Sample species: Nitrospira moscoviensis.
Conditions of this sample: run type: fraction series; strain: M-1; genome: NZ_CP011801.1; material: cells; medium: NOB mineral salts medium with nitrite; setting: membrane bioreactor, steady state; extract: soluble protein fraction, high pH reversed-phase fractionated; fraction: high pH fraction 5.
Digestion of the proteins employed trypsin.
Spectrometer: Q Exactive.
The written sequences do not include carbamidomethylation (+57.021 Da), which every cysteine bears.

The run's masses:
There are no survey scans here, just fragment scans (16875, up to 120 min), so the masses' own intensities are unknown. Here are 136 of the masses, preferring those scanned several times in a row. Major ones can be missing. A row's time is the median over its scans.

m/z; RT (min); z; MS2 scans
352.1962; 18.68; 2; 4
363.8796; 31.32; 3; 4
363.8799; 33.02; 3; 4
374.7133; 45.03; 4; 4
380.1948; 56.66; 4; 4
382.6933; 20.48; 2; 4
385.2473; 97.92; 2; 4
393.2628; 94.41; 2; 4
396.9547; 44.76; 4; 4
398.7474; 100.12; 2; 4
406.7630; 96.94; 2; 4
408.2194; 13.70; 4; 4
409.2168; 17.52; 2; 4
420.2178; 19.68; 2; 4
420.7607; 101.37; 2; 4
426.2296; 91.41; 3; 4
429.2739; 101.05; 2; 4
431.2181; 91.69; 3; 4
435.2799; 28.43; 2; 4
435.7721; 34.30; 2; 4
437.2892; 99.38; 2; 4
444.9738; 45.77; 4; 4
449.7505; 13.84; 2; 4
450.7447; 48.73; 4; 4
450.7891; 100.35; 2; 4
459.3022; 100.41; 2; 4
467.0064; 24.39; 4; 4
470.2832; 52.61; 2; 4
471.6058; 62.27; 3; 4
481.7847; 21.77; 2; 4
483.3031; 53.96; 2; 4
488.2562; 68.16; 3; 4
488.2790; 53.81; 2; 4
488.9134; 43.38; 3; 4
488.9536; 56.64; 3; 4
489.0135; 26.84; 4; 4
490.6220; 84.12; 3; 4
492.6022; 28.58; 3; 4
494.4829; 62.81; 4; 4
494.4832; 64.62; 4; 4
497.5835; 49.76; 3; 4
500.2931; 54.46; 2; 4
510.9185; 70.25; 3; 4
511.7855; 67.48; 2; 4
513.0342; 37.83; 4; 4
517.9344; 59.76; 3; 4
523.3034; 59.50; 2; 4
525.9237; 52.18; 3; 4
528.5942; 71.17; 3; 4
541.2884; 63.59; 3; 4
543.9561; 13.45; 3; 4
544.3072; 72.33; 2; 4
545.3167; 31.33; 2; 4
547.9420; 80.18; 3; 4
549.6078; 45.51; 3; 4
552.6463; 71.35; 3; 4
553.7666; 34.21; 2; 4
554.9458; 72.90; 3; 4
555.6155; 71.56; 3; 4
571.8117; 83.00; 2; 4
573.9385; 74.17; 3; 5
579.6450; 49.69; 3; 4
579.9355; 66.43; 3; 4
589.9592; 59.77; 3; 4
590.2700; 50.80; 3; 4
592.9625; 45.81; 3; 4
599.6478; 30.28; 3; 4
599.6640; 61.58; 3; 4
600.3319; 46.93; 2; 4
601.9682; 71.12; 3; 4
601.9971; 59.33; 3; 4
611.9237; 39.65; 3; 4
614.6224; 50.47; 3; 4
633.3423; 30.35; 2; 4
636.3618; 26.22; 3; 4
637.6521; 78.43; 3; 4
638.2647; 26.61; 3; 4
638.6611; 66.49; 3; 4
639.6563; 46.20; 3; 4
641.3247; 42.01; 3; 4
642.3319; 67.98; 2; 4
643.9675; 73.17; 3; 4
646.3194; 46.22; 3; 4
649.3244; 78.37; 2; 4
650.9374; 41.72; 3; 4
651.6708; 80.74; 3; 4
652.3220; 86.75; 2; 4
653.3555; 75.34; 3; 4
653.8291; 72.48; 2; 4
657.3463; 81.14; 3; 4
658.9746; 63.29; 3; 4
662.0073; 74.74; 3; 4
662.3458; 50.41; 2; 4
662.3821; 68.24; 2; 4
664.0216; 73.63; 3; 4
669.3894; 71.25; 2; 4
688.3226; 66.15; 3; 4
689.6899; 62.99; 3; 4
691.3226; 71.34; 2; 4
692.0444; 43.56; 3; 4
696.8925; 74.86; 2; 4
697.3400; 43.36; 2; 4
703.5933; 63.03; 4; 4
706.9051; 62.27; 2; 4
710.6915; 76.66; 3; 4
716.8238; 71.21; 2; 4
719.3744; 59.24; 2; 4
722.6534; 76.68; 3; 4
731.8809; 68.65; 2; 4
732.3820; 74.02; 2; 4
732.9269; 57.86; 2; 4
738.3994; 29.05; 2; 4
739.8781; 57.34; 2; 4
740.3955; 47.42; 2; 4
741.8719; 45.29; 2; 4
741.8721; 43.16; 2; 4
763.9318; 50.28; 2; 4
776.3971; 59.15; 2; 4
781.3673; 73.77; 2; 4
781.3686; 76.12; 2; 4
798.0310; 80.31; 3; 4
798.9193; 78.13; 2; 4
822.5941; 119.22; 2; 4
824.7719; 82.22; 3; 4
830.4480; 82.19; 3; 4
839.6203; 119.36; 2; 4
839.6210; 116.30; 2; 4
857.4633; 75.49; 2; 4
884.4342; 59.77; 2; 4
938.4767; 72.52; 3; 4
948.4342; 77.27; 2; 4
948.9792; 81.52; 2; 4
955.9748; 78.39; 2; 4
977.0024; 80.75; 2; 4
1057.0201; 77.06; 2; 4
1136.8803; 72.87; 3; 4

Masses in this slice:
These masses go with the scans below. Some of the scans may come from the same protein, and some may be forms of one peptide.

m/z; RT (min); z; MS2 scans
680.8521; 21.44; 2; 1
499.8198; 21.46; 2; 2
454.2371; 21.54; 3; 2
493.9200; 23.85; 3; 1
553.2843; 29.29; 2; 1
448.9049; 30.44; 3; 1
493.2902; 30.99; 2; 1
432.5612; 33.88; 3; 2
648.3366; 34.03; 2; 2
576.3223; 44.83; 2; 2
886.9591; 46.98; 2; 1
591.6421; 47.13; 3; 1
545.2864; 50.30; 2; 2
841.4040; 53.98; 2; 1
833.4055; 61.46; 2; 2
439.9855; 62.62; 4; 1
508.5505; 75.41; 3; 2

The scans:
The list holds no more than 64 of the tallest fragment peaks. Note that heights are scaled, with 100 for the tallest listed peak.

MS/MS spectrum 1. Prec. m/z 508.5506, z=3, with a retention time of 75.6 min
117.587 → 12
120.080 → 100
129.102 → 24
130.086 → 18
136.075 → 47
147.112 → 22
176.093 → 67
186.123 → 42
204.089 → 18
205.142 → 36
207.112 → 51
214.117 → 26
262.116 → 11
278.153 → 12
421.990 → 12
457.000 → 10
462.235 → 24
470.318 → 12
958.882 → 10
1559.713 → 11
Best candidate: unidentified

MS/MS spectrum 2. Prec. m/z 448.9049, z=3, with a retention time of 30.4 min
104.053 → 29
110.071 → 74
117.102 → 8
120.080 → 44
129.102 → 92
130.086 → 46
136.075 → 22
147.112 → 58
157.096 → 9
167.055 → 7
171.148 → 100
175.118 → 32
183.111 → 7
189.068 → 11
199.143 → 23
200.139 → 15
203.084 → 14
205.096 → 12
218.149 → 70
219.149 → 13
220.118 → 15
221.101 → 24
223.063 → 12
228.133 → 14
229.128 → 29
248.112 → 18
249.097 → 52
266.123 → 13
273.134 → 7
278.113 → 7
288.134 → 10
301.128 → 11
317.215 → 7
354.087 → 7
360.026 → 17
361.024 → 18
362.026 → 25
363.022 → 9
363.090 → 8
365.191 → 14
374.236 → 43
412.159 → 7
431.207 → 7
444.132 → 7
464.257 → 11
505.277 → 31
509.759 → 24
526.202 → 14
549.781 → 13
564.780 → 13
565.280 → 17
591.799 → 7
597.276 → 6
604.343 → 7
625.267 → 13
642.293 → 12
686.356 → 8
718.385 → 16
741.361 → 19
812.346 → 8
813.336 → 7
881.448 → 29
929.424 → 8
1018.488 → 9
Best candidate: VVQHYNVMGVAK
Assignment confidence: confident
Protein: Enoyl-[acyl-carrier-protein] reductase [NADH] (fabI, A0A0K2G6S1)
Peak assignments: imm(M) (104.05), imm(H) (110.07), y1-H2O (129.10), y1-NH3 (130.09), imm(Y) (136.08), y1 (147.11), int GV (157.10), a2 (171.15), int MG (189.07), b2 (199.14), y2-H2O (200.14), y2 (218.15), y2 M+1 (219.15), int VQ (228.13), int QH (266.12), int HY-CO (273.13), int YN (278.11), int VMG (288.13), int HY (301.13), y3 (317.22), int VQH (365.19), y4 (374.24), b4 (464.26), y5 (505.28), y9(2+) (509.76), y6 (604.34), y7 (718.39), b6 (741.36), y8 (881.45)

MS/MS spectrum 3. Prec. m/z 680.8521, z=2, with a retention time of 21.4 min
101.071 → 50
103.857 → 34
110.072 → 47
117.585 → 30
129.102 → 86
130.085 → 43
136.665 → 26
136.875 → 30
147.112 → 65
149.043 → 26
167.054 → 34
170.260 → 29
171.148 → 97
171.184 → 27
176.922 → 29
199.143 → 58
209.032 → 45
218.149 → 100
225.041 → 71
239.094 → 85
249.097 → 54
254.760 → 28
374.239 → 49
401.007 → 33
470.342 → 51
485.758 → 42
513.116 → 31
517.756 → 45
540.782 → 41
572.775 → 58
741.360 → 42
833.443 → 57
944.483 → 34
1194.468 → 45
Compared with scan 2, this peptide measures about 16.00 Da heavier. Recurring here: that scan's b2, b6, y1, y2 and y4. Moved by the same mass, divided by the ion's charge: scan 2's y9(2+) to 517.76.
Best candidate: VVQHYNVM(ox)GVAK
Assignment confidence: confident
Protein: Enoyl-[acyl-carrier-protein] reductase [NADH] (fabI, A0A0K2G6S1)
Peak assignments: imm(Q) (101.07), imm(H) (110.07), y1-H2O (129.10), y1-NH3 (130.09), y1 (147.11), a2 (171.15), b2 (199.14), y2 (218.15), y4 (374.24), y9-CH4SO(2+) (485.76), y9(2+) (517.76), b6 (741.36), y8-CH4SO (833.44)

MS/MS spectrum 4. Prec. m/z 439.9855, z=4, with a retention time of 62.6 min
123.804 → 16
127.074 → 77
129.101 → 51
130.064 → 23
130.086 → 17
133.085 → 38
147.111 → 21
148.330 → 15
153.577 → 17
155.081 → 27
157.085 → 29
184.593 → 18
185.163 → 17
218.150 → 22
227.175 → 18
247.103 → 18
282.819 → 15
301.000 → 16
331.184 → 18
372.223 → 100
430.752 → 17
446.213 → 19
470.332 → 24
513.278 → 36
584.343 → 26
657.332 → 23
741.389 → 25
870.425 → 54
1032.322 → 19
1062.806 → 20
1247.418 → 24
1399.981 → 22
Best candidate: LRENVEELVATMPGAK
Assignment confidence: probable
Protein: Enoyl-[acyl-carrier-protein] reductase [NADH] (fabI, A0A0K2G6S1)
Peak assignments: y1-H2O (129.10), y1-NH3 (130.09), y1 (147.11), y2 (218.15), y4 (372.22), b4 (513.28), y7-H2O (657.33), b6 (741.39), b7 (870.43)

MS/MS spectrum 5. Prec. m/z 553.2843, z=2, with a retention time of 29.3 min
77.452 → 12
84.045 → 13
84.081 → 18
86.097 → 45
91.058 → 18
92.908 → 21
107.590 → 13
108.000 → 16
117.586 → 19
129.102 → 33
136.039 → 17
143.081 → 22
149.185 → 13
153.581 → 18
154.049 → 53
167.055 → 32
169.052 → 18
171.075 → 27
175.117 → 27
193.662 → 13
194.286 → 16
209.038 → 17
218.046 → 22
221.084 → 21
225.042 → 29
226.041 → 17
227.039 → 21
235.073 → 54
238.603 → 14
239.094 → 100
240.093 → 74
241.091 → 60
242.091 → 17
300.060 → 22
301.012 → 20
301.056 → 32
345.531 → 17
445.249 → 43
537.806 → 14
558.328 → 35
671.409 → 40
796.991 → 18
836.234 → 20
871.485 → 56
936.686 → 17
Best candidate: SM(ox)AELLAAQR
Assignment confidence: confident
Protein: Putative DNA polymerase IV, family X (N-terminal) (NITMOv2_3557, A0A0K2GGJ0)
Peak assignments: imm(L/I) (86.10), b2-CH4SO (171.08), y1 (175.12), b2 (235.07), y4 (445.25), y5 (558.33), y6 (671.41), y8 (871.49)

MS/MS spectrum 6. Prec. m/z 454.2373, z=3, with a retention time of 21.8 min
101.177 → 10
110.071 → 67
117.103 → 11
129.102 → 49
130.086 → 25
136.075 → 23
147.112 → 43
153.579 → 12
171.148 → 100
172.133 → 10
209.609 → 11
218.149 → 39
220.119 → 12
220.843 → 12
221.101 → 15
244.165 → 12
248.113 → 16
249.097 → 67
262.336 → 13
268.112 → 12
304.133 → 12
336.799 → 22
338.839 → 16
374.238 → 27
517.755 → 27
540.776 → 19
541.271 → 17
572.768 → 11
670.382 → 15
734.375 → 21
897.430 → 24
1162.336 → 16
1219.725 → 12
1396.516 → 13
The same neutral mass as scan 3, at another charge and at about the same time. The peaks in common include that scan's y1, y2, y4 and y9(2+).
Best candidate: VVQHYNVM(ox)GVAK
Assignment confidence: probable
Protein: Enoyl-[acyl-carrier-protein] reductase [NADH] (fabI, A0A0K2G6S1)
Peak assignments: imm(H) (110.07), y1-H2O (129.10), y1-NH3 (130.09), imm(Y) (136.08), y1 (147.11), a2 (171.15), y2 (218.15), int VM(ox)G (304.13), y4 (374.24), y9(2+) (517.76), y7-CH4SO (670.38)

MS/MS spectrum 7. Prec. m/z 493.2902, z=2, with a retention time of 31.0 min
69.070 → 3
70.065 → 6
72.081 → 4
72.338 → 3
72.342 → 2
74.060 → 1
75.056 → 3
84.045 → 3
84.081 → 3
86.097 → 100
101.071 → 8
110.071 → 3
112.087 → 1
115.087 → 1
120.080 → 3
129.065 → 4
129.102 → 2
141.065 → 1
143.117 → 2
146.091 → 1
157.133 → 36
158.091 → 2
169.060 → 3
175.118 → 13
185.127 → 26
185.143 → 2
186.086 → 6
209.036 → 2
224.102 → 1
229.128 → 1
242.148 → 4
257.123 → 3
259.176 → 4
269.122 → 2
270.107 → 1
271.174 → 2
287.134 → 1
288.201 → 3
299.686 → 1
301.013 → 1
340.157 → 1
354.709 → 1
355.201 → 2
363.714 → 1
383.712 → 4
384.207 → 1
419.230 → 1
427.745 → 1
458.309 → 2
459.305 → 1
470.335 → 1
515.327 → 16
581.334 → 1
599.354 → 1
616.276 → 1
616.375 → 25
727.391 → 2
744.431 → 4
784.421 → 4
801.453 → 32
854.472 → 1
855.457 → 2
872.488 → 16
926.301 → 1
Best candidate: IAGQTGGLLR
Assignment confidence: confident
Protein: Protease HtpX (htpX, A0A0K2G9D3)
Peak assignments: imm(T) (74.06), imm(Q-NH3) (84.05), imm(L/I) (86.10), imm(Q) (101.07), imm(R-NH3) (112.09), int AG (129.07), a2 (157.13), y1-NH3 (158.09), y1 (175.12), b2 (185.13), int GQ (186.09), b3 (242.15), int AGQ (257.12), int GQT-H2O (269.12), y2-NH3 (271.17), int GQT (287.13), y2 (288.20), y6-H2O(2+) (299.69), y7-H2O(2+) (363.71), y9-H2O(2+) (427.75), y4 (458.31), y5 (515.33), y6 (616.38), y7 (744.43), y8-NH3 (784.42), y8 (801.45), y9-H2O (854.47), y9-NH3 (855.46), y9 (872.49)

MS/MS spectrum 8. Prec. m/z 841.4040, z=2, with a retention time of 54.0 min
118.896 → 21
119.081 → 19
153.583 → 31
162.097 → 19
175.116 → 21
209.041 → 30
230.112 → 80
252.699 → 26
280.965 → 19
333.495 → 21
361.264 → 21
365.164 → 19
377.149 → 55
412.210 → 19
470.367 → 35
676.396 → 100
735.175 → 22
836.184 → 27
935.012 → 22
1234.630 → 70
Best candidate: TQM(ox)APSSTADPLATFK
Assignment confidence: probable
Protein: Protease HtpX (htpX, A0A0K2G9D3)
Peak assignments: b2 (230.11), b3 (377.15), y6 (676.40), y12 (1234.63)

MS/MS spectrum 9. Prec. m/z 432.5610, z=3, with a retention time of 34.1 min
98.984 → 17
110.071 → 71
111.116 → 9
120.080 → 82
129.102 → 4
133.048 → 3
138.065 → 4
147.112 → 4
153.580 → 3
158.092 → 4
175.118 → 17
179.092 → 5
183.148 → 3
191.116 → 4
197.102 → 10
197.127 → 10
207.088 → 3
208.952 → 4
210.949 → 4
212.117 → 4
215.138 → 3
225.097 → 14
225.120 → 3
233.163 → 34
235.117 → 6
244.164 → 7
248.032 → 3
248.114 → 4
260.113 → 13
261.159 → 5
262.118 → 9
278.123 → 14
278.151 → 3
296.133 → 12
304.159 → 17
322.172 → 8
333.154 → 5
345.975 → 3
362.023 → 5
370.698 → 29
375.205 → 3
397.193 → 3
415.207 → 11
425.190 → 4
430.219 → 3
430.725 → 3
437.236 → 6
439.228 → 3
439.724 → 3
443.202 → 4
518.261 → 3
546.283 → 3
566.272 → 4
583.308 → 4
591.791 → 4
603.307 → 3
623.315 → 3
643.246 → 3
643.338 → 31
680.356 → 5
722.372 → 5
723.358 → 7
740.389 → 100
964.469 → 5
Best candidate: LFASHPPIEER
Assignment confidence: confident
Protein: Protease HtpX (htpX, A0A0K2G9D3)
Peak assignments: imm(H) (110.07), imm(F) (120.08), y1-NH3 (158.09), y1 (175.12), int SH-CO (197.10), int SH-H2O (207.09), int SH (225.10), a2 (233.16), int HP (235.12), b2 (261.16), int ASH-H2O (278.12), int ASH (296.13), y2 (304.16), y5(2+) (322.17), y6(2+) (370.70), y7-H2O(2+) (430.22), y7-H2O(2+) M+1 (430.73), int PPIE (437.24), y7(2+) (439.23), int FASH (443.20), y9(2+) (518.26), y4 (546.28), y10(2+) (591.79), y5 (643.34), y6-H2O (722.37), y6-NH3 (723.36), y6 (740.39), y8 (964.47)

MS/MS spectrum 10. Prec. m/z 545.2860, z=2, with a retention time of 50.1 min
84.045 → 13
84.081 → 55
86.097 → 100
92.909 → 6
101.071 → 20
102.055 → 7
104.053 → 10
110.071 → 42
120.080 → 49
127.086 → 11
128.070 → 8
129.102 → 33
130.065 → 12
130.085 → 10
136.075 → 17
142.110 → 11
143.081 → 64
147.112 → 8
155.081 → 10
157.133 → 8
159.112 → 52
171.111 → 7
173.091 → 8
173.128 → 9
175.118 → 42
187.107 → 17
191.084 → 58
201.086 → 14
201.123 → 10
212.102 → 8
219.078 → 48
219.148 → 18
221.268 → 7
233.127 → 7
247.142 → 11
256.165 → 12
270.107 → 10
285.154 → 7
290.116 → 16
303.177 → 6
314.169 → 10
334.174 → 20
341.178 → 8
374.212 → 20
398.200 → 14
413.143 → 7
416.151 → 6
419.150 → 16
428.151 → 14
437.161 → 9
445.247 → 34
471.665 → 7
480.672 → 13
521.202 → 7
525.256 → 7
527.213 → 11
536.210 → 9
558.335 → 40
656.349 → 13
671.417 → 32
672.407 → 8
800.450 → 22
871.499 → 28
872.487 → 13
Relative to scan 5, this peptide measures about 16.00 Da lighter. Recurring here: scan 5's y1, y4, y5, y6 and y8. Shifted by that mass: scan 5's b2 to 219.08.
Best candidate: SMAELLAAQR
Assignment confidence: confident
Protein: Putative DNA polymerase IV, family X (N-terminal) (NITMOv2_3557, A0A0K2GGJ0)
Peak assignments: imm(E-H2O) (84.05), imm(L/I) (86.10), imm(Q) (101.07), imm(E) (102.06), imm(M) (104.05), y1 (175.12), a2 (191.08), b2 (219.08), int LAA (256.17), b3 (290.12), y2 (303.18), int AEL (314.17), y3 (374.21), y4 (445.25), y5 (558.34), y6 (671.42), y7 (800.45), y8 (871.50)

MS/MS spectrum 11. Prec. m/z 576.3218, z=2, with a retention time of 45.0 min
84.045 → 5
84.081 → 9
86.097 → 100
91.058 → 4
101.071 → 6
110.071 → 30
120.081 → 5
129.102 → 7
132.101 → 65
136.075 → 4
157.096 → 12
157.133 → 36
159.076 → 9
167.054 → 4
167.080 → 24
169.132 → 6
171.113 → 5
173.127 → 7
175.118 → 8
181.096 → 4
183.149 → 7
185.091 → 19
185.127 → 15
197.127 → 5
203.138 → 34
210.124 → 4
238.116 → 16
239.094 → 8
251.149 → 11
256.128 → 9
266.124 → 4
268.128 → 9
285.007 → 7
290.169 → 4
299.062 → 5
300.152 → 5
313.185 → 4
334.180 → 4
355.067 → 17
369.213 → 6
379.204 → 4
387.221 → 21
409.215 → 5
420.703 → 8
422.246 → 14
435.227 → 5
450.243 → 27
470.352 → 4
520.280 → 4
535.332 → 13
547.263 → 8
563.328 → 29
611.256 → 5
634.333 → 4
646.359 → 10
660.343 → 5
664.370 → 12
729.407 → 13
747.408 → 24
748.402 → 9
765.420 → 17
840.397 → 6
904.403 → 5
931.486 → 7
Best candidate: AIQHLTTPSAL
Assignment confidence: confident
Protein: Putative DNA polymerase IV, family X (N-terminal) (NITMOv2_3557, A0A0K2GGJ0)
Peak assignments: imm(Q-NH3) (84.05), imm(L/I) (86.10), imm(Q) (101.07), imm(H) (110.07), y1 (132.10), int PS-CO (157.10), a2 (157.13), int SA (159.08), int PS-H2O (167.08), int PS (185.09), b2 (185.13), y2 (203.14), int PSA-H2O (238.12), int HL (251.15), int PSA (256.13), int QH (266.12), y3 (290.17), int TTP (300.15), b3 (313.19), y4-H2O (369.21), int IQH (379.20), y4 (387.22), a4 (422.25), b4 (450.24), a5 (535.33), b5 (563.33), b6-H2O (646.36), b6 (664.37), b7-H2O (747.41), b7 (765.42), b9-H2O (931.49)

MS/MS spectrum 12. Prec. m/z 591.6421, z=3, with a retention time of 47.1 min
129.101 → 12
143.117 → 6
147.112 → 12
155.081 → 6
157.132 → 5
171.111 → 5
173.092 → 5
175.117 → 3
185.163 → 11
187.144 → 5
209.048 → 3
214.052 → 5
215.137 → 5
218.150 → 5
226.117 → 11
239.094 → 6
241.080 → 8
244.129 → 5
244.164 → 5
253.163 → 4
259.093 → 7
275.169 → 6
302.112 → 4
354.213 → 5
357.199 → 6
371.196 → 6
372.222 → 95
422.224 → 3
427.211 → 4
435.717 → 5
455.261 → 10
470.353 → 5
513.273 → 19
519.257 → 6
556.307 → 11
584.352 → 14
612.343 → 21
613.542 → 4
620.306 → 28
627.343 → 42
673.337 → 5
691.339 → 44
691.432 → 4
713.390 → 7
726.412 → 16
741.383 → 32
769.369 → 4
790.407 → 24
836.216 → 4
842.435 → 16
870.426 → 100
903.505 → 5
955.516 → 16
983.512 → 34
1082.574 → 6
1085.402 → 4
Relative to scan 4, this peptide measures about 15.99 Da heavier. The peaks in common include scan 4's b4, b6, b7, y1, y2 and y4.
Best candidate: LRENVEELVATM(ox)PGAK
Assignment confidence: confident
Protein: Enoyl-[acyl-carrier-protein] reductase [NADH] (fabI, A0A0K2G6S1)
Peak assignments: y1-H2O (129.10), int VA-CO (143.12), y1 (147.11), int PG (155.08), int VA (171.11), int AT (173.09), y2 (218.15), int PGA (226.12), int EE-H2O (241.08), b2-NH3 (253.16), int EE (259.09), y3 (275.17), y4-H2O (354.21), b6(2+) (371.20), y4 (372.22), b7(2+) (435.72), y5-CH4SO (455.26), b4 (513.27), y5 (519.26), y6-CH4SO (556.31), a5 (584.35), b5 (612.34), y6 (620.31), y7-CH4SO (627.34), y7-H2O (673.34), y7 (691.34), a6 (713.39), y8-CH4SO (726.41), b6 (741.38), y8 (790.41), a7 (842.44), b7 (870.43), a8 (955.52), b8 (983.51), b9 (1082.57)

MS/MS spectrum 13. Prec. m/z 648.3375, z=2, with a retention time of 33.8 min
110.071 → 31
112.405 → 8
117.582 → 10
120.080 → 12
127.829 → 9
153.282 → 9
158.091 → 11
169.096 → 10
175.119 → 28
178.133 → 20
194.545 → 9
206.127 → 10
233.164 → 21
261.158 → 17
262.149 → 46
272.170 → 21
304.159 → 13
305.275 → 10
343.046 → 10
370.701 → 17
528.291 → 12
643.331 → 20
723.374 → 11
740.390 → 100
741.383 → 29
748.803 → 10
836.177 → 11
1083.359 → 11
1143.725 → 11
Same neutral mass as scan 9, at another charge and at about the same time. The peaks in common include that scan's b2, y1, y2, y5, y6 and y6(2+).
Best candidate: LFASHPPIEER
Assignment confidence: confident
Protein: Protease HtpX (htpX, A0A0K2G9D3)
Peak assignments: imm(H) (110.07), imm(F) (120.08), y1-NH3 (158.09), y1 (175.12), a2 (233.16), b2 (261.16), y2 (304.16), y6(2+) (370.70), y5 (643.33), y6-NH3 (723.37), y6 (740.39)

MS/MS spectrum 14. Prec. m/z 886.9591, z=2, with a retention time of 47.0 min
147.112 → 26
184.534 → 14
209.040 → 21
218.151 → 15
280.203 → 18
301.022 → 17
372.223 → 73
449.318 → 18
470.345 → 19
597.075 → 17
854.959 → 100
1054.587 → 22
Same neutral mass as scan 12, in a different charge state and at about the same time. Recurring here: that scan's y1, y2 and y4.
Best candidate: LRENVEELVATM(ox)PGAK
Assignment confidence: possible
Protein: Enoyl-[acyl-carrier-protein] reductase [NADH] (fabI, A0A0K2G6S1), if the peptide is right
Peak assignments: y1 (147.11), y2 (218.15), y4 (372.22), precursor-CH4SO(2+) (854.96)

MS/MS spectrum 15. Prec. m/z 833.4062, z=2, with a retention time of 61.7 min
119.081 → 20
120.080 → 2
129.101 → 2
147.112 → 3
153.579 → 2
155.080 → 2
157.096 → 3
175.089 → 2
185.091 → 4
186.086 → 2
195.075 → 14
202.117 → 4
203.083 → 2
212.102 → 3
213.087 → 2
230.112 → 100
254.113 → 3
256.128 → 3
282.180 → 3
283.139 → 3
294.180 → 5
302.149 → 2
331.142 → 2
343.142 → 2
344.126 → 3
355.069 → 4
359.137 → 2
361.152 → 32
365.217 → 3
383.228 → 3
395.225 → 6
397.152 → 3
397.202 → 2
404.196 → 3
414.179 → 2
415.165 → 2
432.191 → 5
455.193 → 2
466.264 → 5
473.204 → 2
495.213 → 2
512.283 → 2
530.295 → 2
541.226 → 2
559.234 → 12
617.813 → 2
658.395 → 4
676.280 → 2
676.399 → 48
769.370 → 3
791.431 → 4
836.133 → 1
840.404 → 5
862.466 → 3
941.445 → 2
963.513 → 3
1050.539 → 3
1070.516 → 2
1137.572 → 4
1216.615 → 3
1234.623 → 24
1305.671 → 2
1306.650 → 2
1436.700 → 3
Relative to scan 8, this peptide measures about 16.00 Da lighter. Shared peaks include scan 8's b2, y6 and y12. Shifted by that mass: that scan's b3 to 361.15.
Best candidate: TQMAPSSTADPLATFK
Assignment confidence: confident
Protein: Protease HtpX (htpX, A0A0K2G9D3)
Peak assignments: imm(F) (120.08), y1-H2O (129.10), y1 (147.11), int PS-CO (157.10), int MA-CO (175.09), int PS (185.09), a2 (202.12), int MA (203.08), b2-H2O (212.10), b2-NH3 (213.09), b2 (230.11), int APS (256.13), int PLA (282.18), y2 (294.18), int QMA (331.14), b3-H2O (343.14), b3-NH3 (344.13), b3 (361.15), int PLAT (383.23), y3 (395.23), a4 (404.20), b4-H2O (414.18), b4-NH3 (415.17), b4 (432.19), y4 (466.26), int PLATF (530.30), int PSSTAD (559.23), y12(2+) (617.81), y6-H2O (658.40), y6 (676.40), y7 (791.43), y8 (862.47), y9 (963.51), y10 (1050.54), y11 (1137.57), y12-H2O (1216.62), y12 (1234.62), y13 (1305.67), y14 (1436.70)

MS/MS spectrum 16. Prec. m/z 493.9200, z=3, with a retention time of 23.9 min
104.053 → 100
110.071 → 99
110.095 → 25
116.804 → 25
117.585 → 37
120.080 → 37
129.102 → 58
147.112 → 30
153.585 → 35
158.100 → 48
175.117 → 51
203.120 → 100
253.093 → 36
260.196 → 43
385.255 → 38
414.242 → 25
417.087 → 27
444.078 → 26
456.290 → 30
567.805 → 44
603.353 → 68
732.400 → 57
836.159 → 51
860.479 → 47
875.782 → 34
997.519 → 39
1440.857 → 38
Best candidate: MVDHHKEFAPLR
Assignment confidence: confident
Protein: Enoyl-[acyl-carrier-protein] reductase [NADH] (fabI, A0A0K2G6S1)
Peak assignments: imm(M) (104.05), imm(H) (110.07), imm(F) (120.08), y1 (175.12), a2 (203.12), int DH (253.09), y3 (385.26), y4 (456.29), y9(2+) (567.81), y5 (603.35), y6 (732.40), y7 (860.48)

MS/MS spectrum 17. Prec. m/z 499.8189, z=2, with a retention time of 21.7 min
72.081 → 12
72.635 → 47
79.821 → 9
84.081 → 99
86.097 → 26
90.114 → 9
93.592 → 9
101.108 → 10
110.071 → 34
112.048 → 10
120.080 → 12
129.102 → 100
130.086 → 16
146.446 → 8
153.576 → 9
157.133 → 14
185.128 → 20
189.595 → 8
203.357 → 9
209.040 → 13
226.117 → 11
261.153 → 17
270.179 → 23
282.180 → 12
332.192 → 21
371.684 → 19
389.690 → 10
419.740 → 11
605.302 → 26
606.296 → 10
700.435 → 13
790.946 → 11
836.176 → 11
Best candidate: KGLVIGVANK
Assignment confidence: probable
Protein: Enoyl-[acyl-carrier-protein] reductase [NADH] (fabI, A0A0K2G6S1)
Peak assignments: imm(V) (72.08), imm(K-NH3) (84.08), imm(L/I) (86.10), a1 (101.11), y1-H2O (129.10), y1-NH3 (130.09), y2 (261.15), b3-NH3 (282.18), y3 (332.19), y7 (700.44)

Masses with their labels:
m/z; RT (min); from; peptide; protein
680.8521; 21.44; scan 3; VVQHYNVM(ox)GVAK; fabI
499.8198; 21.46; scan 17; KGLVIGVANK; fabI
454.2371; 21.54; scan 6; VVQHYNVM(ox)GVAK; fabI
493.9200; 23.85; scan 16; MVDHHKEFAPLR; fabI
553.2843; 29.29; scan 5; SM(ox)AELLAAQR; Putative DNA polymerase IV, family X (N-terminal) (A0A0K2GGJ0)
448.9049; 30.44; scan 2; VVQHYNVMGVAK; fabI
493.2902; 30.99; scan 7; IAGQTGGLLR; htpX
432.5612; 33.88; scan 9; LFASHPPIEER; htpX
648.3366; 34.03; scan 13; LFASHPPIEER; htpX
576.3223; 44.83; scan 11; AIQHLTTPSAL; Putative DNA polymerase IV, family X (N-terminal) (A0A0K2GGJ0)
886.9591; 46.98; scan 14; LRENVEELVATM(ox)PGAK (uncertain); fabI, if the peptide is right
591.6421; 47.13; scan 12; LRENVEELVATM(ox)PGAK; fabI
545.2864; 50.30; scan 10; SMAELLAAQR; Putative DNA polymerase IV, family X (N-terminal) (A0A0K2GGJ0)
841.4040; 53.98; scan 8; TQM(ox)APSSTADPLATFK; htpX
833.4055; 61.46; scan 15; TQMAPSSTADPLATFK; htpX
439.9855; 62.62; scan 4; LRENVEELVATMPGAK; fabI
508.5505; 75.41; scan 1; not assigned; -

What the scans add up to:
- Scans 2, 3, 4, 6, 12, 16 and 17: 4 peptides of Enoyl-[acyl-carrier-protein] reductase [NADH] (fabI, A0A0K2G6S1). These scans cover residues 7-16, 43-58, 150-161 and 204-215 of its 259 residues. Scan 14 may belong here too.
- Scans 5, 10 and 11: 2 peptides of Putative DNA polymerase IV, family X (N-terminal) (NITMOv2_3557, A0A0K2GGJ0). These scans cover residues 20-29 and 152-162 of its 162 residues.
- Scans 7, 8, 9, 13 and 15: 3 peptides of Protease HtpX (htpX, A0A0K2G9D3). These scans cover residues 249-285 of its 292 residues.